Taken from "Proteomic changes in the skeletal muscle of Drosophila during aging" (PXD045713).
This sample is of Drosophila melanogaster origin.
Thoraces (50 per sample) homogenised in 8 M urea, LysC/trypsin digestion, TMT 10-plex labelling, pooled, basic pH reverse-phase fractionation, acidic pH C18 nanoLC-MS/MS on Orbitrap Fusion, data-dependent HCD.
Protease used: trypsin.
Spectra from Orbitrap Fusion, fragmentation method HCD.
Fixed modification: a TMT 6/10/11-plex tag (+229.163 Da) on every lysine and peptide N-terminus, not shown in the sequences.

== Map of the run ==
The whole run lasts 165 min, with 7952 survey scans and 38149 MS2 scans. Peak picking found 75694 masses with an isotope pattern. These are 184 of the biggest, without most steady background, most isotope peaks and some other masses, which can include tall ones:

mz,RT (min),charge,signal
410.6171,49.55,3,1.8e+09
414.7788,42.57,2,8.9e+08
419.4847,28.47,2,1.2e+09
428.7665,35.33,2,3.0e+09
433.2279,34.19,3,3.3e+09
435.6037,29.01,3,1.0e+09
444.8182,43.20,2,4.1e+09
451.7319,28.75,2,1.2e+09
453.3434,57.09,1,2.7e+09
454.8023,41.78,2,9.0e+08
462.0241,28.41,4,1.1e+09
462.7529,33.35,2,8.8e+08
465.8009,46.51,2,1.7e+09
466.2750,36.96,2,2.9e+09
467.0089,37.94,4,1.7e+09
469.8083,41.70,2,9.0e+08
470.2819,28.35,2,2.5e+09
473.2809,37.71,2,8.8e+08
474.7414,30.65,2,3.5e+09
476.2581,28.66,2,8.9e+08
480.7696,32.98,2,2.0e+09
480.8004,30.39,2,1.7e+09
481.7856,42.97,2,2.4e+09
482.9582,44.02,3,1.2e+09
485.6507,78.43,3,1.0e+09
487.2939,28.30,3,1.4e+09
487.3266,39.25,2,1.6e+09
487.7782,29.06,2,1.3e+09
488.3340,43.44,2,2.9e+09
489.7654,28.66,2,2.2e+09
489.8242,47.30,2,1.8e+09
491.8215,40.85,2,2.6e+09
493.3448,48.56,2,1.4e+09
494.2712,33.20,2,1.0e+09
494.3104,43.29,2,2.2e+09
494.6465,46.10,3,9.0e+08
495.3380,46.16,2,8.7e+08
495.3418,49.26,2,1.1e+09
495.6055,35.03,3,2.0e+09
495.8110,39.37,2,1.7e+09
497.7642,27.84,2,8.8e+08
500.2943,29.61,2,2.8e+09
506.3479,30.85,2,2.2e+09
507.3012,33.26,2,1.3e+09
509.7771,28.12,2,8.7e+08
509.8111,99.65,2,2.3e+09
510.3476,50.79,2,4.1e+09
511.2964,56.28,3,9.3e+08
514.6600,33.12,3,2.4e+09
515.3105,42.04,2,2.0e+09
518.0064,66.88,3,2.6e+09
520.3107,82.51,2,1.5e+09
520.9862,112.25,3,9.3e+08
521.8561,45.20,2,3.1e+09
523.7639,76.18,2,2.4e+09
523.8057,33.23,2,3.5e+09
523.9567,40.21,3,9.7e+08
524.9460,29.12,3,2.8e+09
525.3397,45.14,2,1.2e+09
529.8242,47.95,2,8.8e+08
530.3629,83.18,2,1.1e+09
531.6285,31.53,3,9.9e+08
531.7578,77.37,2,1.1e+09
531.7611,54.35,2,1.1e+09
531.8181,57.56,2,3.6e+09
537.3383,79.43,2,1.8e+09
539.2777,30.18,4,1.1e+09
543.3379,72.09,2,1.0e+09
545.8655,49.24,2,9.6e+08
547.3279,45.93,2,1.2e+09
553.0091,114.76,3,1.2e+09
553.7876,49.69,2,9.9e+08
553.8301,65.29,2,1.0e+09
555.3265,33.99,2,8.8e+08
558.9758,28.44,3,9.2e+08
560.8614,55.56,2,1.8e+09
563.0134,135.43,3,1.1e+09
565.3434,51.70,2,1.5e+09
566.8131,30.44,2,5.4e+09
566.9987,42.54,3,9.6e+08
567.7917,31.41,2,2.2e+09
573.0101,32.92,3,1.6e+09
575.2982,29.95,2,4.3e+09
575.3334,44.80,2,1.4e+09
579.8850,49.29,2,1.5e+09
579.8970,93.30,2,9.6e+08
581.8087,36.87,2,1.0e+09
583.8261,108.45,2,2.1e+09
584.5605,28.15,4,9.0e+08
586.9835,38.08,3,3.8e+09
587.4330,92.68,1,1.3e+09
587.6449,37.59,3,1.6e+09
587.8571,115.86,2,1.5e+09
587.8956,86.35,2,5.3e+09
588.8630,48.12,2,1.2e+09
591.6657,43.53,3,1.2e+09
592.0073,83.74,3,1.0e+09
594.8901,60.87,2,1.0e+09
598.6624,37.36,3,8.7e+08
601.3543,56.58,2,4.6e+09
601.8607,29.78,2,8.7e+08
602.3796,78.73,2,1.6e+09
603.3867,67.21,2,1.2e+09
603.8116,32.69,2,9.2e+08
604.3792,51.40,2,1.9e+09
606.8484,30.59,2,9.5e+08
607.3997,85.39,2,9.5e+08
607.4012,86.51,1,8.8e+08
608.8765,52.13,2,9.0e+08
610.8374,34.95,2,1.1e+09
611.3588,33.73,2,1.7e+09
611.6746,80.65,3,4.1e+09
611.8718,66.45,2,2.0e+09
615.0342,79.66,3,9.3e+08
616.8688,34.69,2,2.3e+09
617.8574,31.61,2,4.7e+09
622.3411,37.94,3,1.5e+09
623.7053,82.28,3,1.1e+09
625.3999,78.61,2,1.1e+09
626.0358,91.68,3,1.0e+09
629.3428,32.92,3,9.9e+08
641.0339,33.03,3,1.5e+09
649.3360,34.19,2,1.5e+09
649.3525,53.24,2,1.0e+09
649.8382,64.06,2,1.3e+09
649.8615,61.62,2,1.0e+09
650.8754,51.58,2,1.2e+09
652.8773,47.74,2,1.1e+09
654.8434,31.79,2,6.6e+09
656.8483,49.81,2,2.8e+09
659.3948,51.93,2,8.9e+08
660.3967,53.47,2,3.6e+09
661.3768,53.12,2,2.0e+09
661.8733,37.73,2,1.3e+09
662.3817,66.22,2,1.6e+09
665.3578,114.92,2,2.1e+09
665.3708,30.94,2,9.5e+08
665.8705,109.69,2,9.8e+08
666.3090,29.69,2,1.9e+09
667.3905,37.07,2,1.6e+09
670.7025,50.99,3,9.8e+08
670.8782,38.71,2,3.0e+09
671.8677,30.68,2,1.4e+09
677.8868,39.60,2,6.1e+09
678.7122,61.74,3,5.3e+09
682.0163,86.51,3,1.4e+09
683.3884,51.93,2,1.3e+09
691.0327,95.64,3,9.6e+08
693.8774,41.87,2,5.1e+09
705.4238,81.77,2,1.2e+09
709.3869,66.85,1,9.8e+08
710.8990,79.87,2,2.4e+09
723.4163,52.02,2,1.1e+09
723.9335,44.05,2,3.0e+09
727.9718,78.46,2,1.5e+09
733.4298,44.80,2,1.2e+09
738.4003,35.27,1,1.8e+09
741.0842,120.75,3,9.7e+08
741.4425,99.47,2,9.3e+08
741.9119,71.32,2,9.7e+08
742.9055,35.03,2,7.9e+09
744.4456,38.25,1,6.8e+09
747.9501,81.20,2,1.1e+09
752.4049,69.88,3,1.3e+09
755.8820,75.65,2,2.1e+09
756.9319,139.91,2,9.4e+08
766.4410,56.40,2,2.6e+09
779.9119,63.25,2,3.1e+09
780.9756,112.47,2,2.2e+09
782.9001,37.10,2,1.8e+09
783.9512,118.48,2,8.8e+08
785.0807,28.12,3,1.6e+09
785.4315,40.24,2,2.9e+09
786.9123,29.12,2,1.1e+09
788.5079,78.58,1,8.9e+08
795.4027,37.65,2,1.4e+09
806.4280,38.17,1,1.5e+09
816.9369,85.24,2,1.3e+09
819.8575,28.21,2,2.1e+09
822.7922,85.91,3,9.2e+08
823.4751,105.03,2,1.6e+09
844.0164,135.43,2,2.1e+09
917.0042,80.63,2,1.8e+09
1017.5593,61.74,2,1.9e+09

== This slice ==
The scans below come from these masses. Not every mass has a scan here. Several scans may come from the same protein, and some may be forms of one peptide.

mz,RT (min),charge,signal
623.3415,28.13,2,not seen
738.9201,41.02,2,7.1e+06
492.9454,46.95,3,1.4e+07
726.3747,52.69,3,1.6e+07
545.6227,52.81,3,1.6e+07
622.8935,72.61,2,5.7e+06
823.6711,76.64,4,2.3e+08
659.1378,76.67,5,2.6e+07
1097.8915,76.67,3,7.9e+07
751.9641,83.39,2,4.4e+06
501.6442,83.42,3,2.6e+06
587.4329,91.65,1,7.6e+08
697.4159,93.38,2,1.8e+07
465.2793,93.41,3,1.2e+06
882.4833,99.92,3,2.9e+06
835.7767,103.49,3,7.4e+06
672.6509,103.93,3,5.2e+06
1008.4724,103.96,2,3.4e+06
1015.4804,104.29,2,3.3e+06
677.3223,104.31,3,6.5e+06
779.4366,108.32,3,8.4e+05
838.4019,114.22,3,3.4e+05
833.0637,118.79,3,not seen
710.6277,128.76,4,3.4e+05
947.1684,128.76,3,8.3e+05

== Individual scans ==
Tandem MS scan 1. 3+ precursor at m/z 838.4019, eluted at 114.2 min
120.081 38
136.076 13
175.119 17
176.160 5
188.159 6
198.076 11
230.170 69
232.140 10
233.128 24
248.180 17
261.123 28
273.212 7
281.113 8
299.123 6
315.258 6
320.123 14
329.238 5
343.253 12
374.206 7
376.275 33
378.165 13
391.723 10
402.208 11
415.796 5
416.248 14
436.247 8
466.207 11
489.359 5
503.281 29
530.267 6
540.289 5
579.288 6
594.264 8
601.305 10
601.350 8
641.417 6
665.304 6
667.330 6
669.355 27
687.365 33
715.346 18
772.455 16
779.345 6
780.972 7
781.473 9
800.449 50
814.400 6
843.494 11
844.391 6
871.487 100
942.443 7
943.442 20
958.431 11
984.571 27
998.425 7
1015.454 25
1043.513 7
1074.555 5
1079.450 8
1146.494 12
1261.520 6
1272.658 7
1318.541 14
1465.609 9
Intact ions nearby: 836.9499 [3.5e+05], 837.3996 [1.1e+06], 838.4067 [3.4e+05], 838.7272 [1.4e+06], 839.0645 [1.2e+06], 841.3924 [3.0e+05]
Assignment: WSPSLAIFGDMGNENAQSM[Oxidation]GR (prob. 0.90)
From: Purple acid phosphatase (Dmel\CG1637, Q9VZ58)
Peak annotations:
| m/z | ion |
|---|---|
| 175.119 | y1 |
| 232.140 | y2 |
| 466.207 | y4 |
| 594.264 | y5 |
| 665.304 | y6 |
| 779.345 | y7 |
| 1079.450 | y10 |
| 416.248 | b1 |
| 503.281 | b2 |
| 687.365 | b4 |
| 800.449 | b5 |
| 871.487 | b6 |
| 984.571 | b7 |
| 402.208 | y4-CH4SO |
| 530.267 | y5-CH4SO |
| 601.305 | y6-CH4SO |
| 715.346 | y7-CH4SO |
| 844.391 | y8-CH4SO |
| 958.431 | y9-CH4SO |
| 1015.454 | y10-CH4SO |
| 1146.494 | y11-CH4SO |
| 1261.520 | y12-CH4SO |
| 1318.541 | y13-CH4SO |
| 1465.609 | y14-CH4SO |
| 669.355 | b4-H2O |
| 772.455 | a5 |
| 843.494 | a6 |
| 320.123 | int FGD |
| 120.081 | imm F |
| 230.170 | whole tag |

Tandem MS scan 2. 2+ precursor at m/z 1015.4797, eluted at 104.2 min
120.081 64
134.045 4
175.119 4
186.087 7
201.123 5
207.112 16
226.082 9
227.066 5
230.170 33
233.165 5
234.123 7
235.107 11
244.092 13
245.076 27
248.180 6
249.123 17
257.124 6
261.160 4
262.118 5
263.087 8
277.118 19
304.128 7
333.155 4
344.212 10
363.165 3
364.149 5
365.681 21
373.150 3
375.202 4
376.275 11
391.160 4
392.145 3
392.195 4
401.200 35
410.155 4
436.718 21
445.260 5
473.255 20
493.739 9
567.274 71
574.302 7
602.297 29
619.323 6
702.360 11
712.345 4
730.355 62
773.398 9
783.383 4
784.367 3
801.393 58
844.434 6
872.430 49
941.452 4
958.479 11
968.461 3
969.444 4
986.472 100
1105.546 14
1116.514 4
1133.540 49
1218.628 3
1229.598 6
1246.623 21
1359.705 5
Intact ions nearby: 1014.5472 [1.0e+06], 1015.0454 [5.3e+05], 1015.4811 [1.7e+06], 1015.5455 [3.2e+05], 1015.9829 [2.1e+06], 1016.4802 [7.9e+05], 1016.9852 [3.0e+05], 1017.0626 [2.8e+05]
Assignment: NEEQAANFLLSSSFED (prob. 0.99)
From: UV excision repair protein RAD23 (Rad23, Q9XZE0)
Peak annotations:
| m/z | ion |
|---|---|
| 134.045 | y1 |
| 263.087 | y2 |
| 410.155 | y3 |
| 344.212 | b1 |
| 473.255 | b2 |
| 602.297 | b3 |
| 730.355 | b4 |
| 801.393 | b5 |
| 872.430 | b6 |
| 986.472 | b7 |
| 1133.540 | b8 |
| 1246.623 | b9 |
| 1359.705 | b10 |
| 245.076 | y2-H2O |
| 392.145 | y3-H2O |
| 712.345 | b4-H2O |
| 783.383 | b5-H2O |
| 784.367 | b5-NH3 |
| 968.461 | b7-H2O |
| 969.444 | b7-NH3 |
| 1116.514 | b8-NH3 |
| 1229.598 | b9-NH3 |
| 445.260 | a2 |
| 574.302 | a3 |
| 702.360 | a4 |
| 773.398 | a5 |
| 844.434 | a6 |
| 958.479 | a7 |
| 1105.546 | a8 |
| 1218.628 | a9 |
| 186.087 | int AN |
| 201.123 | int LS |
| 207.112 | int SF-CO |
| 233.165 | int FL-CO |
| 234.123 | int NF-CO |
| 235.107 | int SF |
| 249.123 | int FE-CO |
| 257.124 | int AAN |
| 261.160 | int FL |
| 262.118 | int NF |
| 277.118 | int FE |
| 333.155 | int ANF |
| 364.149 | int SFE |
| 375.202 | int NFL |
| 120.081 | imm F |
| 230.170 | whole tag |

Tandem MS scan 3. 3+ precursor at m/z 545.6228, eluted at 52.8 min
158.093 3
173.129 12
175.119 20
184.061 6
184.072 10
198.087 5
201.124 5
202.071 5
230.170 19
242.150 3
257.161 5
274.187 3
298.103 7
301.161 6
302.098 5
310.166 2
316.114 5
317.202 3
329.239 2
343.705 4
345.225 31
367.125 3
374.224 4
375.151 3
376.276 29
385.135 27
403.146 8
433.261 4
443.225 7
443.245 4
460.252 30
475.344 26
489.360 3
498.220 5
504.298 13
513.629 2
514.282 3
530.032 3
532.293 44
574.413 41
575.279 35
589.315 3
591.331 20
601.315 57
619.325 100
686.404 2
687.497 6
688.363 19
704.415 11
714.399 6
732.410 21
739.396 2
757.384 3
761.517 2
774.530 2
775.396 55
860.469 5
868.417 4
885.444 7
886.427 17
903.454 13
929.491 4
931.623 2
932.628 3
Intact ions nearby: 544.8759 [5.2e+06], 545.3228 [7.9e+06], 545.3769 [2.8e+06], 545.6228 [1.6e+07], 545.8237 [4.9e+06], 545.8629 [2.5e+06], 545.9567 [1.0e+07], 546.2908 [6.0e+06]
Assignment: SGSASLQSLDDAVR (prob. 0.99)
From: HDC01001 (Sfp26Ad, Q6IHT7)
Peak annotations:
| m/z | ion |
|---|---|
| 175.119 | y1 |
| 274.187 | y2 |
| 345.225 | y3 |
| 460.252 | y4 |
| 575.279 | y5 |
| 688.363 | y6 |
| 775.396 | y7 |
| 903.454 | y8 |
| 317.202 | b1 |
| 374.224 | b2 |
| 532.293 | b4 |
| 619.325 | b5 |
| 732.410 | b6 |
| 860.469 | b7 |
| 158.093 | y1-NH3 |
| 257.161 | y2-NH3 |
| 443.225 | y4-NH3 |
| 757.384 | y7-H2O |
| 885.444 | y8-H2O |
| 886.427 | y8-NH3 |
| 443.245 | b3-H2O |
| 514.282 | b4-H2O |
| 601.315 | b5-H2O |
| 714.399 | b6-H2O |
| 929.491 | b8-H2O |
| 433.261 | a3 |
| 504.298 | a4 |
| 591.331 | a5 |
| 704.415 | a6 |
| 173.129 | int SL-CO |
| 201.124 | int SL |
| 242.150 | int LQ |
| 302.098 | int DDA |
| 230.170 | whole tag |

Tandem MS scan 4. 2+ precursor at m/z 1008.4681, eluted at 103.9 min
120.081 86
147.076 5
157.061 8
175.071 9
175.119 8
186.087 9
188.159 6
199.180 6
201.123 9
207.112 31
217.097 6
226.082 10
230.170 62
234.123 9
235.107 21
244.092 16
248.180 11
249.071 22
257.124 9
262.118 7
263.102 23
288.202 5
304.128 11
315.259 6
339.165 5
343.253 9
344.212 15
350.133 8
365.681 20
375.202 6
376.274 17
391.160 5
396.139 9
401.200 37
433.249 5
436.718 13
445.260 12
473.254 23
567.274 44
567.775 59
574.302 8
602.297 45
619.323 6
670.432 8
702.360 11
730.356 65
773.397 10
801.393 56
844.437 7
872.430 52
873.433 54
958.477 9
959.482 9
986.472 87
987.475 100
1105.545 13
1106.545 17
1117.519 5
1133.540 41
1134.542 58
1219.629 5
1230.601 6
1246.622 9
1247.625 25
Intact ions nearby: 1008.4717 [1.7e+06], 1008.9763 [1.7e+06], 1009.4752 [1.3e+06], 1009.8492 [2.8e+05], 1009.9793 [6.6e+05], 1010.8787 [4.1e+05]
Assignment: NEEQAANFLLSSSFDD (prob. 0.90)
From: a variant or close relative of UV excision repair protein RAD23 (Rad23, Q9XZE0)
Peak annotations:
| m/z | ion |
|---|---|
| 249.071 | y2 |
| 396.139 | y3 |
| 344.212 | b1 |
| 473.254 | b2 |
| 602.297 | b3 |
| 730.356 | b4 |
| 801.393 | b5 |
| 872.430 | b6 |
| 986.472 | b7 |
| 1133.540 | b8 |
| 1246.622 | b9 |
| 445.260 | a2 |
| 574.302 | a3 |
| 702.360 | a4 |
| 773.397 | a5 |
| 844.437 | a6 |
| 958.477 | a7 |
| 1105.545 | a8 |
| 257.124 | int AAN |
| 350.133 | int SFD |
| 375.202 | int NFL |
| 120.081 | imm F |
| 230.170 | whole tag |
| 873.433 | b6 M+1 |
| 959.482 | a7 M+1 |
| 987.475 | b7 M+1 |
| 1106.545 | a8 M+1 |

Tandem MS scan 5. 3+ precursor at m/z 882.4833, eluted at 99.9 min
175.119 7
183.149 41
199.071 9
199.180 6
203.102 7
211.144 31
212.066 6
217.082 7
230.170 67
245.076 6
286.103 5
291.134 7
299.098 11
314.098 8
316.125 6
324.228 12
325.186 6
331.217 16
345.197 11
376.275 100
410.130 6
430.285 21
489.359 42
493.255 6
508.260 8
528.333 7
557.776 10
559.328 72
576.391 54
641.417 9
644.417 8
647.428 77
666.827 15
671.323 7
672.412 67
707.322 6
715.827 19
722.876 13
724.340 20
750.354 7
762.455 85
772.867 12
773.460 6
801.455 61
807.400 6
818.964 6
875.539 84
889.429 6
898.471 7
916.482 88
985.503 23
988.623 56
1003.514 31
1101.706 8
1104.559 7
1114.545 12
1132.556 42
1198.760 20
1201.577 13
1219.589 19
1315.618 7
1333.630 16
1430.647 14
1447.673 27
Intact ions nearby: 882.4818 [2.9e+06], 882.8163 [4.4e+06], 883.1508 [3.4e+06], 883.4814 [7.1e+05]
Assignment: TVEIEDSESNNPIIIDASIK (prob. 0.99)
From: Uncharacterized protein, isoform E (Dmel\CG1674, Q9V4C1)
Peak annotations:
| m/z | ion |
|---|---|
| 376.275 | y1 |
| 489.359 | y2 |
| 576.391 | y3 |
| 647.428 | y4 |
| 762.455 | y5 |
| 875.539 | y6 |
| 988.623 | y7 |
| 1101.706 | y8 |
| 1198.760 | y9 |
| 331.217 | b1 |
| 430.285 | b2 |
| 559.328 | b3 |
| 672.412 | b4 |
| 801.455 | b5 |
| 916.482 | b6 |
| 1003.514 | b7 |
| 1132.556 | b8 |
| 1219.589 | b9 |
| 1333.630 | b10 |
| 1447.673 | b11 |
| 898.471 | b6-H2O |
| 985.503 | b7-H2O |
| 1114.545 | b8-H2O |
| 1201.577 | b9-H2O |
| 1315.618 | b10-H2O |
| 1430.647 | b11-NH3 |
| 644.417 | a4 |
| 773.460 | a5 |
| 1104.559 | a8 |
| 183.149 | int PI-CO |
| 199.071 | int SE-H2O |
| 211.144 | int PI |
| 217.082 | int SE |
| 245.076 | int ED |
| 316.125 | int SNN |
| 324.228 | int PII |
| 325.186 | int NPI |
| 230.170 | whole tag |

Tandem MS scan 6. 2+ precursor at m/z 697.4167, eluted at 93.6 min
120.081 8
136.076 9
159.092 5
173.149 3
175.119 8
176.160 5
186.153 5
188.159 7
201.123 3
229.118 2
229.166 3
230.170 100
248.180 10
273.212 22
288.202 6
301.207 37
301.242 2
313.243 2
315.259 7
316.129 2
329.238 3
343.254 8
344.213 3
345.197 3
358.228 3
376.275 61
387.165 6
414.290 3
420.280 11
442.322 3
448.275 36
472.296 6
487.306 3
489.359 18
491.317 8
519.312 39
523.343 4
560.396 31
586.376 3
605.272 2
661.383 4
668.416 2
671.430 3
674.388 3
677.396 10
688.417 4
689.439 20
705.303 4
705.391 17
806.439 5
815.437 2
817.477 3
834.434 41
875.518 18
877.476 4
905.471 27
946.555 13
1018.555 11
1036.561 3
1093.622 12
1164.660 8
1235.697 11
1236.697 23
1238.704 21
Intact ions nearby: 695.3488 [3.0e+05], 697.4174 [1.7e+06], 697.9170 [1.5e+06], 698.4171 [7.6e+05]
Assignment: AFAWEAIK (prob. 0.99)
From: isoleucine--tRNA ligase (CG5414-RA, C4XVL0)
Peak annotations:
| m/z | ion |
|---|---|
| 376.275 | y1 |
| 489.359 | y2 |
| 560.396 | y3 |
| 689.439 | y4 |
| 875.518 | y5 |
| 946.555 | y6 |
| 1093.622 | y7 |
| 301.207 | b1 |
| 448.275 | b2 |
| 519.312 | b3 |
| 705.391 | b4 |
| 834.434 | b5 |
| 905.471 | b6 |
| 1018.555 | b7 |
| 671.430 | y4-H2O |
| 273.212 | a1 |
| 420.280 | a2 |
| 491.317 | a3 |
| 677.396 | a4 |
| 806.439 | a5 |
| 877.476 | a6 |
| 316.129 | int WE |
| 387.165 | int AWE |
| 120.081 | imm F |
| 159.092 | imm W |
| 230.170 | whole tag |

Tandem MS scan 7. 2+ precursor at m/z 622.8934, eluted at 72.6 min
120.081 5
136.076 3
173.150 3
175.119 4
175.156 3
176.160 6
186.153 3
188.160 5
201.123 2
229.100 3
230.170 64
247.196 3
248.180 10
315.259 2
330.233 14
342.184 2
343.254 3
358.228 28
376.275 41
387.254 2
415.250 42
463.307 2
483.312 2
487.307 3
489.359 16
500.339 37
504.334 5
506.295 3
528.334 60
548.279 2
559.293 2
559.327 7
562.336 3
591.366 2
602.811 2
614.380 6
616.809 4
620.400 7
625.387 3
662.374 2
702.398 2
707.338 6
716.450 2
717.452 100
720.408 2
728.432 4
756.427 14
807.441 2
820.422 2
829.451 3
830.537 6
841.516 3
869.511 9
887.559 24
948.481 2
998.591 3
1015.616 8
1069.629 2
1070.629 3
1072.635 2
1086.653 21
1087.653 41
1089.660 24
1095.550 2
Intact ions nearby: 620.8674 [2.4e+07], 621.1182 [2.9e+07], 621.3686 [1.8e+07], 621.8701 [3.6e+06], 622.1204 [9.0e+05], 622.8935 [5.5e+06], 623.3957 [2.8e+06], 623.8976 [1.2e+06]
Assignment: QGLPMLK (prob. 0.99)
From: Purple acid phosphatase (Dmel\CG1637, Q9VZ58)
Peak annotations:
| m/z | ion |
|---|---|
| 376.275 | y1 |
| 489.359 | y2 |
| 620.400 | y3 |
| 717.452 | y4 |
| 830.537 | y5 |
| 887.559 | y6 |
| 358.228 | b1 |
| 415.250 | b2 |
| 528.334 | b3 |
| 625.387 | b4 |
| 756.427 | b5 |
| 869.511 | b6 |
| 330.233 | a1 |
| 387.254 | a2 |
| 500.339 | a3 |
| 728.432 | a5 |
| 841.516 | a6 |
| 614.380 | prec-NH3 2+ |
| 229.100 | int PM |
| 342.184 | int LPM |
| 230.170 | whole tag |

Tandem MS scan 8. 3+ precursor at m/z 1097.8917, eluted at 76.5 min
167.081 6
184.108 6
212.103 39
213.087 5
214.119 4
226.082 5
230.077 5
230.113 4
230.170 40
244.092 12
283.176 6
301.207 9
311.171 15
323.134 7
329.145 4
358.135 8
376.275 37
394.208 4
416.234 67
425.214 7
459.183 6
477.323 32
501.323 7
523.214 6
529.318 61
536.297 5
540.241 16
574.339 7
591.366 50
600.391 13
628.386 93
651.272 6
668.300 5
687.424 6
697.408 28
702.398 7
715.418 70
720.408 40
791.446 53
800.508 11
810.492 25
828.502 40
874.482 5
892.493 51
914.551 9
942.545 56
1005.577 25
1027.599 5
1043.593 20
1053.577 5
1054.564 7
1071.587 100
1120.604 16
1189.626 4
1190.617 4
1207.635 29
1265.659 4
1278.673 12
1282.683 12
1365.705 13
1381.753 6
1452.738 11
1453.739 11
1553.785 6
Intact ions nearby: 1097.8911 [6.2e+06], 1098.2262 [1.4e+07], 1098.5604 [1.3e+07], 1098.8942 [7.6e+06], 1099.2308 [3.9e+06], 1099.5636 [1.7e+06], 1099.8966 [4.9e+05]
Assignment: ADLVSLNEPNVNDQTSSASDLTAENTK (prob. 0.99)
From: Uncharacterized protein, isoform E (Dmel\CG1674, Q9V4C1)
Peak annotations:
| m/z | ion |
|---|---|
| 376.275 | y1 |
| 477.323 | y2 |
| 591.366 | y3 |
| 720.408 | y4 |
| 791.446 | y5 |
| 892.493 | y6 |
| 1005.577 | y7 |
| 1120.604 | y8 |
| 1207.635 | y9 |
| 1278.673 | y10 |
| 1365.705 | y11 |
| 1452.738 | y12 |
| 1553.785 | y13 |
| 301.207 | b1 |
| 416.234 | b2 |
| 529.318 | b3 |
| 628.386 | b4 |
| 715.418 | b5 |
| 828.502 | b6 |
| 942.545 | b7 |
| 1071.587 | b8 |
| 1282.683 | b10 |
| 1381.753 | b11 |
| 574.339 | y3-NH3 |
| 702.398 | y4-H2O |
| 874.482 | y6-H2O |
| 1189.626 | y9-H2O |
| 1190.617 | y9-NH3 |
| 697.408 | b5-H2O |
| 810.492 | b6-H2O |
| 1053.577 | b8-H2O |
| 1054.564 | b8-NH3 |
| 1265.659 | b10-NH3 |
| 501.323 | a3 |
| 600.391 | a4 |
| 687.424 | a5 |
| 800.508 | a6 |
| 914.551 | a7 |
| 1043.593 | a8 |
| 184.108 | int PN-CO |
| 212.103 | int PN |
| 214.119 | int NV |
| 226.082 | int NE-H2O |
| 230.077 | int ND |
| 230.113 | int QT |
| 244.092 | int NE |
| 311.171 | int PNV |
| 329.145 | int VND |
| 358.135 | int NDQ |
| 425.214 | int PNVN |
| 459.183 | int NDQT |
| 540.241 | int PNVND |
| 668.300 | int PNVNDQ |
| 230.170 | whole tag |
| 1453.739 | y12 M+1 |

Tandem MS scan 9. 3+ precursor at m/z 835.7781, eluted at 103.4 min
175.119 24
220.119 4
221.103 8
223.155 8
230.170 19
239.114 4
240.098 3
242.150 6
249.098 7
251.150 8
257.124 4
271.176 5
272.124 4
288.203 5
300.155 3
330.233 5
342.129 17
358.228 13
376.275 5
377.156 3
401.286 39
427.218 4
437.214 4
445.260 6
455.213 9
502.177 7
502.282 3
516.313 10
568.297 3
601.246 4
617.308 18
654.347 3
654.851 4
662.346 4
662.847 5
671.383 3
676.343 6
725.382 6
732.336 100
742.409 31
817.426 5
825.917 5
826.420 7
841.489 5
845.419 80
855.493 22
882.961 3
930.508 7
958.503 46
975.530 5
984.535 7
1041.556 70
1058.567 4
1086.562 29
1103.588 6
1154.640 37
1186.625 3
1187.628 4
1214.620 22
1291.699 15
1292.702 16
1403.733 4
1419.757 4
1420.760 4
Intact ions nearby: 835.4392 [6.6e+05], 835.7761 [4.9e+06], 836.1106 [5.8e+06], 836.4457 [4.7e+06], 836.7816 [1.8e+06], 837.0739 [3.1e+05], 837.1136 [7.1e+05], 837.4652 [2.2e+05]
Assignment: QSGDDLLQQHLGELPEDILR (prob. 0.99)
From: LD21067p (PAPLA1, Q9VLS7)
Peak annotations:
| m/z | ion |
|---|---|
| 175.119 | y1 |
| 288.203 | y2 |
| 401.286 | y3 |
| 516.313 | y4 |
| 742.409 | y6 |
| 855.493 | y7 |
| 984.535 | y8 |
| 1041.556 | y9 |
| 1154.640 | y10 |
| 1291.699 | y11 |
| 1419.757 | y12 |
| 358.228 | b1 |
| 445.260 | b2 |
| 502.282 | b3 |
| 617.308 | b4 |
| 732.336 | b5 |
| 845.419 | b6 |
| 958.503 | b7 |
| 1086.562 | b8 |
| 1214.620 | b9 |
| 676.343 | b10 2+ |
| 825.917 | b13 2+ |
| 271.176 | y2-NH3 |
| 725.382 | y6-NH3 |
| 330.233 | a1 |
| 817.426 | a6 |
| 930.508 | a7 |
| 1058.567 | a8 |
| 1186.625 | a9 |
| 223.155 | int HL-CO |
| 242.150 | int LQ |
| 251.150 | int HL |
| 257.124 | int QQ |
| 300.155 | int LGE |
| 342.129 | int PED |
| 437.214 | int HLGE |
| 455.213 | int LPED |
| 568.297 | int PEDIL |
| 230.170 | whole tag |
| 826.420 | b13 2+ M+1 |
| 1187.628 | a9 M+1 |
| 1292.702 | y11 M+1 |
| 1420.760 | y12 M+1 |

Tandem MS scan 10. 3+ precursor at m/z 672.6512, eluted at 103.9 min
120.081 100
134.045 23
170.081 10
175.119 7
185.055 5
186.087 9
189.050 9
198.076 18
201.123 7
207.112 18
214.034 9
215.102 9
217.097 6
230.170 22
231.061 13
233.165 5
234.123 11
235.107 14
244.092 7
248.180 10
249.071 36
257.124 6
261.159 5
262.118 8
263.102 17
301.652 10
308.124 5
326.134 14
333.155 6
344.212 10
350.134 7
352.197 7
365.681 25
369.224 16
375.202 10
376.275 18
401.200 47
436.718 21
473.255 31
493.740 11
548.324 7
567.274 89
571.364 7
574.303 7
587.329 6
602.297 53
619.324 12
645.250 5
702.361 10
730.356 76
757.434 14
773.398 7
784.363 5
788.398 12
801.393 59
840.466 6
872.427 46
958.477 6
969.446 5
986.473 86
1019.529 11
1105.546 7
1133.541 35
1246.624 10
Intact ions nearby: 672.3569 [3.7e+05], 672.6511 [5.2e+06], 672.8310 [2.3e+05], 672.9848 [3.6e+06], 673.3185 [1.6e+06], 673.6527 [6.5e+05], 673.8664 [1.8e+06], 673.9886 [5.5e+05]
The same neutral mass as scan 4, at another charge and at about the same time. Shared peaks include that scan's b3, b4, b5, b6, b7, b8, b9 and y2.
Assignment: NEEQAANFLLSSSFDD (prob. 0.99)
From: a variant or close relative of UV excision repair protein RAD23 (Rad23, Q9XZE0)
Peak annotations:
| m/z | ion |
|---|---|
| 134.045 | y1 |
| 249.071 | y2 |
| 344.212 | b1 |
| 473.255 | b2 |
| 602.297 | b3 |
| 730.356 | b4 |
| 801.393 | b5 |
| 872.427 | b6 |
| 986.473 | b7 |
| 1133.541 | b8 |
| 1246.624 | b9 |
| 231.061 | y2-H2O |
| 784.363 | b5-NH3 |
| 969.446 | b7-NH3 |
| 574.303 | a3 |
| 702.361 | a4 |
| 773.398 | a5 |
| 958.477 | a7 |
| 1105.546 | a8 |
| 186.087 | int AN |
| 201.123 | int LS |
| 207.112 | int SF-CO |
| 217.097 | int SF-H2O |
| 233.165 | int FL-CO |
| 234.123 | int NF-CO |
| 235.107 | int SF |
| 257.124 | int AAN |
| 261.159 | int FL |
| 262.118 | int NF |
| 263.102 | int FD |
| 333.155 | int ANF |
| 350.134 | int SFD |
| 375.202 | int NFL |
| 120.081 | imm F |
| 230.170 | whole tag |

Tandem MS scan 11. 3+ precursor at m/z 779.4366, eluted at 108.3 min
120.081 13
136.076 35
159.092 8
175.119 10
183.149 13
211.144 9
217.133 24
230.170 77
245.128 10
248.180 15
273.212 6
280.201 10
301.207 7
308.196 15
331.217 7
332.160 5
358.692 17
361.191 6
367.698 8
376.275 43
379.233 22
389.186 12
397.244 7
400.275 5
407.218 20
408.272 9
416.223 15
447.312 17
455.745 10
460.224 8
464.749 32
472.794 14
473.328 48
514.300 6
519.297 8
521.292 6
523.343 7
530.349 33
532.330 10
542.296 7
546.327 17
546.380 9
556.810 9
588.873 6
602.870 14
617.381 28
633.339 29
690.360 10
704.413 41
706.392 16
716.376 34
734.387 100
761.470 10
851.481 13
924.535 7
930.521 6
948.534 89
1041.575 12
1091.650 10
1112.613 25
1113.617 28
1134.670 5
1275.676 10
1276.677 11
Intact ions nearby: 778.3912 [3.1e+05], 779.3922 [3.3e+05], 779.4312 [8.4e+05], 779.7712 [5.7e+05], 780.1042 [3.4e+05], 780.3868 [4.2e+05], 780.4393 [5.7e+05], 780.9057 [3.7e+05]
Assignment: TTSNTPPLAYIPFSSGPK (prob. 0.99)
From: Probable cytochrome P450 4d21 (Cyp4d21, Q9VLZ7)
Peak annotations:
| m/z | ion |
|---|---|
| 376.275 | y1 |
| 473.328 | y2 |
| 530.349 | y3 |
| 617.381 | y4 |
| 704.413 | y5 |
| 851.481 | y6 |
| 948.534 | y7 |
| 331.217 | b1 |
| 519.297 | b3 |
| 633.339 | b4 |
| 734.387 | b5 |
| 1041.575 | b8 |
| 1112.613 | b9 |
| 1275.676 | b10 |
| 930.521 | y7-H2O |
| 716.376 | b5-H2O |
| 706.392 | a5 |
| 183.149 | int PL-CO |
| 211.144 | int PL |
| 217.133 | int PF-CO |
| 245.128 | int PF |
| 308.196 | int PPL |
| 332.160 | int PFS |
| 379.233 | int PPLA |
| 542.296 | int PPLAY |
| 120.081 | imm F |
| 136.076 | imm Y |
| 230.170 | whole tag |
| 1113.617 | b9 M+1 |
| 1276.677 | b10 M+1 |

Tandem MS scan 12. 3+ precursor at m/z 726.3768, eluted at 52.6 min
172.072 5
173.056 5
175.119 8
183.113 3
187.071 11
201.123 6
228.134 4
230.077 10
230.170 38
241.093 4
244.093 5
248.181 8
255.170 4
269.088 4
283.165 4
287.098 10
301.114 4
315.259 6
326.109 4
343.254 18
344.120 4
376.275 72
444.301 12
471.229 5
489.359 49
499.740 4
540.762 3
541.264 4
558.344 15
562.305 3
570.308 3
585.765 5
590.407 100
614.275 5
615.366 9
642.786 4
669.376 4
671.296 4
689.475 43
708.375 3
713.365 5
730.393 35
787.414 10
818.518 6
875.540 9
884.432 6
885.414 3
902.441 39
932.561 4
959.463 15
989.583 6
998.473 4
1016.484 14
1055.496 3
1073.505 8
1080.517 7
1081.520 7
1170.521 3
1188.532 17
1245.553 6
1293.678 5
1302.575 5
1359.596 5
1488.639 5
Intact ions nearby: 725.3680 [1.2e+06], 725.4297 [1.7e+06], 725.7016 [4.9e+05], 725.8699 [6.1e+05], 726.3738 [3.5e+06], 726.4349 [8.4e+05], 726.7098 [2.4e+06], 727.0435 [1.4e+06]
Assignment: LTNGDGDGGGDGGGEVTLK (prob. 0.99)
From: Uncharacterized protein, isoform C (Dmel\CG1607, A0A0B4KHK8)
Peak annotations:
| m/z | ion |
|---|---|
| 376.275 | y1 |
| 489.359 | y2 |
| 590.407 | y3 |
| 689.475 | y4 |
| 818.518 | y5 |
| 875.540 | y6 |
| 932.561 | y7 |
| 989.583 | y8 |
| 343.254 | b1 |
| 444.301 | b2 |
| 558.344 | b3 |
| 615.366 | b4 |
| 730.393 | b5 |
| 787.414 | b6 |
| 902.441 | b7 |
| 959.463 | b8 |
| 1016.484 | b9 |
| 1073.505 | b10 |
| 1188.532 | b11 |
| 1245.553 | b12 |
| 1302.575 | b13 |
| 1359.596 | b14 |
| 1488.639 | b15 |
| 713.365 | b5-NH3 |
| 884.432 | b7-H2O |
| 885.414 | b7-NH3 |
| 998.473 | b9-H2O |
| 1055.496 | b10-H2O |
| 1170.521 | b11-H2O |
| 315.259 | a1 |
| 172.072 | int NG |
| 173.056 | int GD |
| 183.113 | int VT-H2O |
| 187.071 | int GE |
| 201.123 | int VT |
| 230.077 | int GDG |
| 244.093 | int GGE |
| 287.098 | int NGD |
| 301.114 | int GGGE |
| 344.120 | int NGDG |
| 230.170 | whole tag |

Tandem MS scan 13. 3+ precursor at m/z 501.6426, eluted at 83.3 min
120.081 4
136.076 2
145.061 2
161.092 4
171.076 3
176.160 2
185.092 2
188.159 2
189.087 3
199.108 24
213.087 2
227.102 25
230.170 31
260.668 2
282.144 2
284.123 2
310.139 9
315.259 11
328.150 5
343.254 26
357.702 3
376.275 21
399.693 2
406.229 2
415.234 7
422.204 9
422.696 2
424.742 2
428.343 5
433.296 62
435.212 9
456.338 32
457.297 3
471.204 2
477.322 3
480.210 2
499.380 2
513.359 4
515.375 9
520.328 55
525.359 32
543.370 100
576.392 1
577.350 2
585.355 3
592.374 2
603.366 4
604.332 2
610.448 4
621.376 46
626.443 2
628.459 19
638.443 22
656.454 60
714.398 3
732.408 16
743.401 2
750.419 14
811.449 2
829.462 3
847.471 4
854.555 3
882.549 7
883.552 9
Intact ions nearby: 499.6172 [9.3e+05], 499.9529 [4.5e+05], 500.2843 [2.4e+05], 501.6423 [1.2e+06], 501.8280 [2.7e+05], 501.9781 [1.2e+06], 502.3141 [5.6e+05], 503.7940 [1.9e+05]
Assignment: LLSLPETSGK (prob. 0.99)
From: Transportin-3 (Tnpo-SR, Q9VQG0)
Peak annotations:
| m/z | ion |
|---|---|
| 376.275 | y1 |
| 433.296 | y2 |
| 520.328 | y3 |
| 260.668 | y3 2+ |
| 621.376 | y4 |
| 750.419 | y5 |
| 847.471 | y6 |
| 343.254 | b1 |
| 456.338 | b2 |
| 543.370 | b3 |
| 656.454 | b4 |
| 882.549 | b6 |
| 603.366 | y4-H2O |
| 732.408 | y5-H2O |
| 829.462 | y6-H2O |
| 415.234 | y6-H2O 2+ |
| 525.359 | b3-H2O |
| 638.443 | b4-H2O |
| 315.259 | a1 |
| 428.343 | a2 |
| 515.375 | a3 |
| 628.459 | a4 |
| 854.555 | a6 |
| 145.061 | int SG |
| 161.092 | int TS-CO |
| 171.076 | int TS-H2O |
| 189.087 | int TS |
| 199.108 | int PE-CO |
| 227.102 | int PE |
| 310.139 | int PET-H2O |
| 328.150 | int PET |
| 230.170 | whole tag |

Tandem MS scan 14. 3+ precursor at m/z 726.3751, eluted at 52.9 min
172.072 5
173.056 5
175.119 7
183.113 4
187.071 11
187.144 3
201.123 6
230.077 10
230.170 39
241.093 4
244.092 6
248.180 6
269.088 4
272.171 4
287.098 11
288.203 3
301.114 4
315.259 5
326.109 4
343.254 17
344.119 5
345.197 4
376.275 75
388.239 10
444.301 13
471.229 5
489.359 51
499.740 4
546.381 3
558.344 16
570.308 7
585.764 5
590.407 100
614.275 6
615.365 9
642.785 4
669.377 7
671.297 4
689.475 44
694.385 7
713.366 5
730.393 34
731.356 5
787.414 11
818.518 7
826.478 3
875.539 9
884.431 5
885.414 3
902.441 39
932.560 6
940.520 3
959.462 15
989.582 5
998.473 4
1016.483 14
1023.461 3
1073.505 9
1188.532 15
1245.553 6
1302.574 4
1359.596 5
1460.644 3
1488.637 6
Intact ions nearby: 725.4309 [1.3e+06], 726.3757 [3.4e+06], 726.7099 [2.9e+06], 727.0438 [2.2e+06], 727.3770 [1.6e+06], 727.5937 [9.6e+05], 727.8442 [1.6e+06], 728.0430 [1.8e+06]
Same precursor as scan 12 and at about the same time. The peaks in common include scan 12's y1, y2, y3, y4, y5, y6, y7 and y8.
Assignment: LTNGDGDGGGDGGGEVTLK (prob. 0.99)
From: Uncharacterized protein, isoform C (Dmel\CG1607, A0A0B4KHK8)
Peak annotations:
| m/z | ion |
|---|---|
| 376.275 | y1 |
| 489.359 | y2 |
| 590.407 | y3 |
| 689.475 | y4 |
| 818.518 | y5 |
| 875.539 | y6 |
| 932.560 | y7 |
| 989.582 | y8 |
| 343.254 | b1 |
| 444.301 | b2 |
| 558.344 | b3 |
| 615.365 | b4 |
| 730.393 | b5 |
| 787.414 | b6 |
| 902.441 | b7 |
| 959.462 | b8 |
| 1016.483 | b9 |
| 1073.505 | b10 |
| 1188.532 | b11 |
| 1245.553 | b12 |
| 1302.574 | b13 |
| 1359.596 | b14 |
| 1488.637 | b15 |
| 713.366 | b5-NH3 |
| 884.431 | b7-H2O |
| 885.414 | b7-NH3 |
| 998.473 | b9-H2O |
| 315.259 | a1 |
| 1460.644 | a15 |
| 172.072 | int NG |
| 173.056 | int GD |
| 183.113 | int VT-H2O |
| 187.071 | int GE |
| 201.123 | int VT |
| 230.077 | int GDG |
| 244.092 | int GGE |
| 287.098 | int NGD |
| 301.114 | int GGGE |
| 344.119 | int NGDG |
| 230.170 | whole tag |

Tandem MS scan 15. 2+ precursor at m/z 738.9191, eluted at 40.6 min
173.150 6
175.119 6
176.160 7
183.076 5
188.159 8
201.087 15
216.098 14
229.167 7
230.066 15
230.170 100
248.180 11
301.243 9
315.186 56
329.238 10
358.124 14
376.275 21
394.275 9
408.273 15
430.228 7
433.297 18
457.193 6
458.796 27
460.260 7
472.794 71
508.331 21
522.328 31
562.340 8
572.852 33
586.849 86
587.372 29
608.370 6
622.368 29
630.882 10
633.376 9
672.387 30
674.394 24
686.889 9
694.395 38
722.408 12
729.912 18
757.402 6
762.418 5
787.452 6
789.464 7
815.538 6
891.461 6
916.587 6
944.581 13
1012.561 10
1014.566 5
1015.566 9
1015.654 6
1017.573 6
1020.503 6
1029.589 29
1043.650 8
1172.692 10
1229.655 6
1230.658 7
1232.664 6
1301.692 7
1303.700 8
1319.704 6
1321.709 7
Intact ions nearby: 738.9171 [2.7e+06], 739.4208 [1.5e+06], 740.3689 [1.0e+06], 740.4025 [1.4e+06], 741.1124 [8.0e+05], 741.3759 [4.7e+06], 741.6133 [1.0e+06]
Assignment: ETLTESPGGK (prob. 0.65)
From: Transient receptor potential channel pyrexia (pyx, Q9W0T5), if the peptide is right
Peak annotations:
| m/z | ion |
|---|---|
| 376.275 | y1 |
| 433.297 | y2 |
| 587.372 | y4 |
| 1017.573 | y8 |
| 460.260 | b2 |
| 674.394 | b4 |
| 729.912 | prec-H2O 2+ |
| 230.170 | whole tag |

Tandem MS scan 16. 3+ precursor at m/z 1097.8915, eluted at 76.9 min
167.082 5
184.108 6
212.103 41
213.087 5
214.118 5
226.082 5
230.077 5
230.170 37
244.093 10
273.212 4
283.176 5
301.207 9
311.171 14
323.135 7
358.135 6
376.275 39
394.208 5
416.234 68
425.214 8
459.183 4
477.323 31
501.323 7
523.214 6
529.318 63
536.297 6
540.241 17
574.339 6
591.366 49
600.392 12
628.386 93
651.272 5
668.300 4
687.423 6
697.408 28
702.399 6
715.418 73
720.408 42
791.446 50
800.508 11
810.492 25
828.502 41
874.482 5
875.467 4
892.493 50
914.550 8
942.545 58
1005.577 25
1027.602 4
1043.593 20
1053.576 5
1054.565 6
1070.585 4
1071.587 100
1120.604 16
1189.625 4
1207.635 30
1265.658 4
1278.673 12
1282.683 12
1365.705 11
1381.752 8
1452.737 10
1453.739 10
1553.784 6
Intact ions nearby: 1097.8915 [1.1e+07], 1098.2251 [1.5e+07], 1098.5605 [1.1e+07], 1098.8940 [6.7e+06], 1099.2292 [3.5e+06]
The same precursor as scan 8 and at about the same time. Recurring here: scan 8's y6, y7, y8, y9, y10, y11, y12 and y13.
Assignment: ADLVSLNEPNVNDQTSSASDLTAENTK (prob. 0.99)
From: Uncharacterized protein, isoform E (Dmel\CG1674, Q9V4C1)
Peak annotations:
| m/z | ion |
|---|---|
| 376.275 | y1 |
| 477.323 | y2 |
| 591.366 | y3 |
| 720.408 | y4 |
| 791.446 | y5 |
| 892.493 | y6 |
| 1005.577 | y7 |
| 1120.604 | y8 |
| 1207.635 | y9 |
| 1278.673 | y10 |
| 1365.705 | y11 |
| 1452.737 | y12 |
| 1553.784 | y13 |
| 301.207 | b1 |
| 416.234 | b2 |
| 529.318 | b3 |
| 628.386 | b4 |
| 715.418 | b5 |
| 828.502 | b6 |
| 942.545 | b7 |
| 1071.587 | b8 |
| 1282.683 | b10 |
| 1381.752 | b11 |
| 574.339 | y3-NH3 |
| 702.399 | y4-H2O |
| 874.482 | y6-H2O |
| 875.467 | y6-NH3 |
| 1189.625 | y9-H2O |
| 697.408 | b5-H2O |
| 810.492 | b6-H2O |
| 1053.576 | b8-H2O |
| 1054.565 | b8-NH3 |
| 1265.658 | b10-NH3 |
| 273.212 | a1 |
| 501.323 | a3 |
| 600.392 | a4 |
| 687.423 | a5 |
| 800.508 | a6 |
| 914.550 | a7 |
| 1043.593 | a8 |
| 184.108 | int PN-CO |
| 212.103 | int PN |
| 214.118 | int NV |
| 226.082 | int NE-H2O |
| 230.077 | int ND |
| 244.093 | int NE |
| 311.171 | int PNV |
| 358.135 | int NDQ |
| 425.214 | int PNVN |
| 459.183 | int NDQT |
| 540.241 | int PNVND |
| 668.300 | int PNVNDQ |
| 230.170 | whole tag |
| 1453.739 | y12 M+1 |

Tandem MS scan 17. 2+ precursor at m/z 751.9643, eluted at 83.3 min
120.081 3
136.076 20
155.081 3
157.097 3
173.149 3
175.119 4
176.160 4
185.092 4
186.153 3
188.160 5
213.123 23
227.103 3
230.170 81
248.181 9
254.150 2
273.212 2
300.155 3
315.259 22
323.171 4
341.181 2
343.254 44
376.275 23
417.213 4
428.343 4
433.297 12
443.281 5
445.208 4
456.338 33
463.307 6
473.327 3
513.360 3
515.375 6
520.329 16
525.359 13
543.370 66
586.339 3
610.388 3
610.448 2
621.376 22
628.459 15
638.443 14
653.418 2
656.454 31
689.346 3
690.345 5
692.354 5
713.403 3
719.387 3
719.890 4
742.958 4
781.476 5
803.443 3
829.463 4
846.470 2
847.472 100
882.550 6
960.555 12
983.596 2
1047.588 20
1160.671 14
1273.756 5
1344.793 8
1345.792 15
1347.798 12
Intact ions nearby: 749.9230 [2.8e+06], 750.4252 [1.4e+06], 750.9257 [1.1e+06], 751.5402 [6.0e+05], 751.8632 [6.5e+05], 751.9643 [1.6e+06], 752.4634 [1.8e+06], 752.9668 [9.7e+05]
The same neutral mass as scan 13, at another charge and at about the same time. Recurring here: that scan's b3, b4, b6, y1, y2, y3, y4 and y6.
Assignment: LLSLPETSGK (prob. 0.99)
From: Transportin-3 (Tnpo-SR, Q9VQG0)
Peak annotations:
| m/z | ion |
|---|---|
| 376.275 | y1 |
| 433.297 | y2 |
| 520.329 | y3 |
| 621.376 | y4 |
| 847.472 | y6 |
| 960.555 | y7 |
| 1047.588 | y8 |
| 1160.671 | y9 |
| 343.254 | b1 |
| 456.338 | b2 |
| 543.370 | b3 |
| 656.454 | b4 |
| 882.550 | b6 |
| 983.596 | b7 |
| 829.463 | y6-H2O |
| 525.359 | b3-H2O |
| 638.443 | b4-H2O |
| 315.259 | a1 |
| 428.343 | a2 |
| 515.375 | a3 |
| 628.459 | a4 |
| 742.958 | prec-H2O 2+ |
| 227.103 | int PE |
| 230.170 | whole tag |

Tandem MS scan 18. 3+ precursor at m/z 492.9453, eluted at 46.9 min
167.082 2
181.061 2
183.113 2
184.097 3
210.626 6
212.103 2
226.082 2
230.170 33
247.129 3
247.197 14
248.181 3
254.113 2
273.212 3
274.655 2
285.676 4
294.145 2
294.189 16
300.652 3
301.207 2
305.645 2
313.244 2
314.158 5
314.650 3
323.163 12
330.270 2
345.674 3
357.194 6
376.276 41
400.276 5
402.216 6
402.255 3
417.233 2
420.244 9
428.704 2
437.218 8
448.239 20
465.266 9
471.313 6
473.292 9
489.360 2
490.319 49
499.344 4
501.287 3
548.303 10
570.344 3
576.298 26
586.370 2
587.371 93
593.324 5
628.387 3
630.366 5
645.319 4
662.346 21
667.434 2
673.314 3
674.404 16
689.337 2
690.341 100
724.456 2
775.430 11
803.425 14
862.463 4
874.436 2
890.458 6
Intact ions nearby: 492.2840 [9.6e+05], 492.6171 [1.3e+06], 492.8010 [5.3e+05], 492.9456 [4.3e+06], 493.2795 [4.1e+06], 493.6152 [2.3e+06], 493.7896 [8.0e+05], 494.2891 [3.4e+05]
Assignment: ETLTESPGGK (prob. 0.55)
From: Transient receptor potential channel pyrexia (pyx, Q9W0T5), if the peptide is right
Peak annotations:
| m/z | ion |
|---|---|
| 376.276 | y1 |
| 490.319 | y3 |
| 587.371 | y4 |
| 294.189 | y4 2+ |
| 473.292 | y3-NH3 |
| 570.344 | y4-NH3 |
| 285.676 | y4-NH3 2+ |
| 212.103 | int PGG |
| 230.170 | whole tag |

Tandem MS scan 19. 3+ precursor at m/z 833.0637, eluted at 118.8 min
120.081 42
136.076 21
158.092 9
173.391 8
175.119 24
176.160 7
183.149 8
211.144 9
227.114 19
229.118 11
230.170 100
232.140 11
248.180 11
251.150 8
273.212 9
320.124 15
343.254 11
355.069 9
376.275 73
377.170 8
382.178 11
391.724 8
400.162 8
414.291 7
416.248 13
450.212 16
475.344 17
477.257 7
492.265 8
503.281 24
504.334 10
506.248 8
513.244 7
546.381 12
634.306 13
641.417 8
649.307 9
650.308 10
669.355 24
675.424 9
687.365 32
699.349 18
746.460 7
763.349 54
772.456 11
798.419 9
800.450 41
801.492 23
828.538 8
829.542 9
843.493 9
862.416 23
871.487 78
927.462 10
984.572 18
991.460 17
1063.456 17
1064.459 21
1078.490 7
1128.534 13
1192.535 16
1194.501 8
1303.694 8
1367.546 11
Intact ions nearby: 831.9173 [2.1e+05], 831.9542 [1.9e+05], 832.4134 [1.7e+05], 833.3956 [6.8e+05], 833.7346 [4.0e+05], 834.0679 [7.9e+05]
Relative to scan 1, the neutral mass is about 16.01 Da lighter. Recurring here: that scan's b1, b2, b4, b5, b6, b7, y1 and y2. Moved by the same mass: scan 1's y10 to 1063.456.
Assignment: WSPSLAIFGDMGNENAQSMGR (prob. 0.99)
From: Purple acid phosphatase (Dmel\CG1637, Q9VZ58)
Peak annotations:
| m/z | ion |
|---|---|
| 175.119 | y1 |
| 232.140 | y2 |
| 450.212 | y4 |
| 649.307 | y6 |
| 763.349 | y7 |
| 382.178 | y7 2+ |
| 1063.456 | y10 |
| 1194.501 | y11 |
| 416.248 | b1 |
| 503.281 | b2 |
| 687.365 | b4 |
| 800.450 | b5 |
| 871.487 | b6 |
| 984.572 | b7 |
| 1303.694 | b10 |
| 158.092 | y1-NH3 |
| 669.355 | b4-H2O |
| 772.456 | a5 |
| 843.493 | a6 |
| 320.124 | int FGD |
| 120.081 | imm F |
| 230.170 | whole tag |
| 1064.459 | y10 M+1 |

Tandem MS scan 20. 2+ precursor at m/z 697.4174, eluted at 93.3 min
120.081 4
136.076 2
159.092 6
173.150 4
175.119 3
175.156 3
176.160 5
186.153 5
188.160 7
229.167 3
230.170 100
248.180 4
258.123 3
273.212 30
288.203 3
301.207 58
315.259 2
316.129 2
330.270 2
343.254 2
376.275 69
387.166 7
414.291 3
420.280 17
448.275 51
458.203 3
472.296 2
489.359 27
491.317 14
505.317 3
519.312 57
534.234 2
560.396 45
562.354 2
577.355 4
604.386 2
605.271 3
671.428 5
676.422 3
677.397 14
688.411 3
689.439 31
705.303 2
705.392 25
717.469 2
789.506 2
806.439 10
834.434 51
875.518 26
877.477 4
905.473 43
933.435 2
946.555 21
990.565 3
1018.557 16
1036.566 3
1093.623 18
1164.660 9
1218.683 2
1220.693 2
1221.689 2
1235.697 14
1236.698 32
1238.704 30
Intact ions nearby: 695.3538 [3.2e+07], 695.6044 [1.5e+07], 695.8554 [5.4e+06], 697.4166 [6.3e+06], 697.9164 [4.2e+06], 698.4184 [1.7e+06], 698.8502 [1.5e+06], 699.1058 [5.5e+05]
Same precursor as scan 6 and at about the same time. Shared peaks include scan 6's b7, y1, y2, y3, y4, y5, y6 and y7.
Assignment: AFAWEAIK (prob. 0.99)
From: isoleucine--tRNA ligase (CG5414-RA, C4XVL0)
Peak annotations:
| m/z | ion |
|---|---|
| 376.275 | y1 |
| 489.359 | y2 |
| 560.396 | y3 |
| 689.439 | y4 |
| 875.518 | y5 |
| 946.555 | y6 |
| 1093.623 | y7 |
| 301.207 | b1 |
| 448.275 | b2 |
| 519.312 | b3 |
| 705.392 | b4 |
| 834.434 | b5 |
| 905.473 | b6 |
| 1018.557 | b7 |
| 671.428 | y4-H2O |
| 273.212 | a1 |
| 420.280 | a2 |
| 491.317 | a3 |
| 677.397 | a4 |
| 806.439 | a5 |
| 877.477 | a6 |
| 990.565 | a7 |
| 688.411 | prec-H2O 2+ |
| 258.123 | int AW |
| 316.129 | int WE |
| 387.166 | int AWE |
| 458.203 | int AWEA |
| 534.234 | int FAWE |
| 120.081 | imm F |
| 159.092 | imm W |
| 230.170 | whole tag |

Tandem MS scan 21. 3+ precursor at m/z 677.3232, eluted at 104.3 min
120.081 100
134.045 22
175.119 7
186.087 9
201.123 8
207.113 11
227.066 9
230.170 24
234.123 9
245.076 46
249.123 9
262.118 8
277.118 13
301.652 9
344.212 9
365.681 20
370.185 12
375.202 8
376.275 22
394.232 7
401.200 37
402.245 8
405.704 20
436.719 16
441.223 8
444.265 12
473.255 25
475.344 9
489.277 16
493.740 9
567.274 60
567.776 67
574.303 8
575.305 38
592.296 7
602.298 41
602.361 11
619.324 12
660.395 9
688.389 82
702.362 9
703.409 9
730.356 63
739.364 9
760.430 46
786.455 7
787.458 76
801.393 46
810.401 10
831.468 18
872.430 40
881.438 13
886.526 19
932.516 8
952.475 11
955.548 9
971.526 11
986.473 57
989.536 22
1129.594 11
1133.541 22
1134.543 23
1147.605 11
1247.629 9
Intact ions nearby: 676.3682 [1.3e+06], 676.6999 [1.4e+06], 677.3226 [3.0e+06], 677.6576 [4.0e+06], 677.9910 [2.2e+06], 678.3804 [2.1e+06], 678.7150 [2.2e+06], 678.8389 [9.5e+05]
The same neutral mass as scan 2, in a different charge state and at about the same time. The peaks in common include that scan's b2, b3, b4, b5, b6, b7, b8 and y1.
Assignment: NEEQAANFLLSSSFED (prob. 0.99)
From: UV excision repair protein RAD23 (Rad23, Q9XZE0)
Peak annotations:
| m/z | ion |
|---|---|
| 134.045 | y1 |
| 344.212 | b1 |
| 473.255 | b2 |
| 602.298 | b3 |
| 730.356 | b4 |
| 801.393 | b5 |
| 872.430 | b6 |
| 986.473 | b7 |
| 1133.541 | b8 |
| 245.076 | y2-H2O |
| 574.303 | a3 |
| 702.362 | a4 |
| 375.202 | int NFL |
| 120.081 | imm F |
| 230.170 | whole tag |
| 1134.543 | b8 M+1 |

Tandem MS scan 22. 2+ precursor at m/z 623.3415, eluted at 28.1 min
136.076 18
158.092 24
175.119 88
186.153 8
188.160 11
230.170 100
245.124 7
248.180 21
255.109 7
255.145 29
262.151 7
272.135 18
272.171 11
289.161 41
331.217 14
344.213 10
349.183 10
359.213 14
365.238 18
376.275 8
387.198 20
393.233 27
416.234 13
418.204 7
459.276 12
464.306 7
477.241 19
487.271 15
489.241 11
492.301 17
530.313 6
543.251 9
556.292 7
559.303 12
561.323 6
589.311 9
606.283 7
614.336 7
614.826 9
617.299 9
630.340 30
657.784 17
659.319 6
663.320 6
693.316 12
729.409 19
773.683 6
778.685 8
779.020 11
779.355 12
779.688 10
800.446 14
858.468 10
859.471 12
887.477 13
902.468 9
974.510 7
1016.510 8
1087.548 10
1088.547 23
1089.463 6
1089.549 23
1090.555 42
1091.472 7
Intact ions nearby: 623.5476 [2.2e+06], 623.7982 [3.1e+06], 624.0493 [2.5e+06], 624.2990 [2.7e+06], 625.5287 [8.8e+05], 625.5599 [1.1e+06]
Assignment: NTNAVASSPR (prob. 0.99)
From: Uncharacterized protein, isoform E (Dmel\CG1674, Q9V4C1)
Peak annotations:
| m/z | ion |
|---|---|
| 175.119 | y1 |
| 272.171 | y2 |
| 902.468 | y9 |
| 344.213 | b1 |
| 559.303 | b3 |
| 630.340 | b4 |
| 729.409 | b5 |
| 800.446 | b6 |
| 887.477 | b7 |
| 974.510 | b8 |
| 158.092 | y1-NH3 |
| 255.145 | y2-NH3 |
| 614.336 | prec-H2O 2+ |
| 614.826 | prec-NH3 2+ |
| 230.170 | whole tag |

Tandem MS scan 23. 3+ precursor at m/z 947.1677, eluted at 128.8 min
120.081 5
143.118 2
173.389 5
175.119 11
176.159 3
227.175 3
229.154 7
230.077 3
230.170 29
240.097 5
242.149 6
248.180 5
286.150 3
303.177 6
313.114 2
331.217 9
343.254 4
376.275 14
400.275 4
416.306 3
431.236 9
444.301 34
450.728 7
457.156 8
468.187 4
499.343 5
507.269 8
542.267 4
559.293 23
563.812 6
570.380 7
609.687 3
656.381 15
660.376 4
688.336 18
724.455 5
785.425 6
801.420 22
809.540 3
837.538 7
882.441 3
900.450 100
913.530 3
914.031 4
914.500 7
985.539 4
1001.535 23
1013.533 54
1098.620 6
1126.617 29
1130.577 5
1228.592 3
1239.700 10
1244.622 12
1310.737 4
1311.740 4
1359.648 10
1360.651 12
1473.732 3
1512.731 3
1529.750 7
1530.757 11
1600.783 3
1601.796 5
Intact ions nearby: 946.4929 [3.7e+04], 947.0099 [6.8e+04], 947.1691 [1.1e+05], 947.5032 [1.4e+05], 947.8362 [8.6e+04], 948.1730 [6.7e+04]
Assignment: TLPDEDLLLAGLDNESILEQQQR (prob. 0.99)
From: Uncharacterized protein (Dmel\CG4554, Q9W246)
Peak annotations:
| m/z | ion |
|---|---|
| 175.119 | y1 |
| 303.177 | y2 |
| 431.236 | y3 |
| 559.293 | y4 |
| 688.336 | y5 |
| 801.420 | y6 |
| 914.500 | y7 |
| 1001.535 | y8 |
| 1130.577 | y9 |
| 1244.622 | y10 |
| 1359.648 | y11 |
| 1529.750 | y13 |
| 1600.783 | y14 |
| 331.217 | b1 |
| 444.301 | b2 |
| 656.381 | b4 |
| 785.425 | b5 |
| 900.450 | b6 |
| 1013.533 | b7 |
| 1126.617 | b8 |
| 1239.700 | b9 |
| 1310.737 | b10 |
| 286.150 | y2-NH3 |
| 542.267 | y4-NH3 |
| 1512.731 | y13-NH3 |
| 882.441 | b6-H2O |
| 416.306 | a2 |
| 985.539 | a7 |
| 1098.620 | a8 |
| 227.175 | int LL |
| 230.077 | int DN |
| 242.149 | int LAG |
| 457.156 | int PDED |
| 230.170 | whole tag |
| 1311.740 | b10 M+1 |
| 1360.651 | y11 M+1 |
| 1530.757 | y13 M+1 |
| 1601.796 | y14 M+1 |

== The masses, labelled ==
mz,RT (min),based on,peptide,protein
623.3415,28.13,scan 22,NTNAVASSPR,"Uncharacterized protein, isoform E (Q9V4C1)"
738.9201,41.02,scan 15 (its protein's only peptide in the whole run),ETLTESPGGK (uncertain),"pyx, if the peptide is right (rests on one peptide)"
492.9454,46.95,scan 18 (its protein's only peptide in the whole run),ETLTESPGGK (uncertain),"pyx, if the peptide is right (rests on one peptide)"
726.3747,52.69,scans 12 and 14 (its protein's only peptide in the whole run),LTNGDGDGGGDGGGEVTLK,"Uncharacterized protein, isoform C (A0A0B4KHK8) (rests on one peptide)"
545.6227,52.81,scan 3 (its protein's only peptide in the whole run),SGSASLQSLDDAVR,Sfp26Ad (rests on one peptide)
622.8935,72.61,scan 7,QGLPMLK,Purple acid phosphatase (Q9VZ58)
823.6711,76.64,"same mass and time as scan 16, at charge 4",ADLVSLNEPNVNDQTSSASDLTAENTK,"Uncharacterized protein, isoform E (Q9V4C1)"
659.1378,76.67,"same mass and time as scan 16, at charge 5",ADLVSLNEPNVNDQTSSASDLTAENTK,"Uncharacterized protein, isoform E (Q9V4C1)"
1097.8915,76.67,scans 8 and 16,ADLVSLNEPNVNDQTSSASDLTAENTK,"Uncharacterized protein, isoform E (Q9V4C1)"
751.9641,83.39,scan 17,LLSLPETSGK,Tnpo-SR
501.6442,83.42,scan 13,LLSLPETSGK,Tnpo-SR
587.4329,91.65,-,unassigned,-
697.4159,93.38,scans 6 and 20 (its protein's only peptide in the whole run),AFAWEAIK,isoleucine--tRNA ligase (C4XVL0) (rests on one peptide)
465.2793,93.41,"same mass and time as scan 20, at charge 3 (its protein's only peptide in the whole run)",AFAWEAIK,isoleucine--tRNA ligase (C4XVL0) (rests on one peptide)
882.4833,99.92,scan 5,TVEIEDSESNNPIIIDASIK,"Uncharacterized protein, isoform E (Q9V4C1)"
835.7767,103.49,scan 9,QSGDDLLQQHLGELPEDILR,PAPLA1
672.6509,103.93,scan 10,NEEQAANFLLSSSFDD,a variant or close relative of Rad23
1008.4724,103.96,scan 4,NEEQAANFLLSSSFDD,a variant or close relative of Rad23
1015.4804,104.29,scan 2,NEEQAANFLLSSSFED,Rad23
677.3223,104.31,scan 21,NEEQAANFLLSSSFED,Rad23
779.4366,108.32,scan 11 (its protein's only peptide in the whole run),TTSNTPPLAYIPFSSGPK,Cyp4d21 (rests on one peptide)
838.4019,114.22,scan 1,WSPSLAIFGDMGNENAQSM[Oxidation]GR,Purple acid phosphatase (Q9VZ58)
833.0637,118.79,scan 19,WSPSLAIFGDMGNENAQSMGR,Purple acid phosphatase (Q9VZ58)
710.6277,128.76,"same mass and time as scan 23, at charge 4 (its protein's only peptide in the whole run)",TLPDEDLLLAGLDNESILEQQQR,Uncharacterized protein (Q9W246) (rests on one peptide)
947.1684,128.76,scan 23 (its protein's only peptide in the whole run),TLPDEDLLLAGLDNESILEQQQR,Uncharacterized protein (Q9W246) (rests on one peptide)

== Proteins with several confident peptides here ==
- Scans 1, 7 and 19: 2 peptides of Purple acid phosphatase (Dmel\CG1637, Q9VZ58). These scans cover residues 139-159 and 318-324 of its 450 residues.
- Scans 2, 4, 10 and 21: 2 peptides of UV excision repair protein RAD23 (Rad23, Q9XZE0) or of its close relatives.
- Scans 5, 8, 16 and 22: 3 peptides of Uncharacterized protein, isoform E (Dmel\CG1674, Q9V4C1). These scans cover residues 107-126, 217-243 and 650-659 of its 884 residues.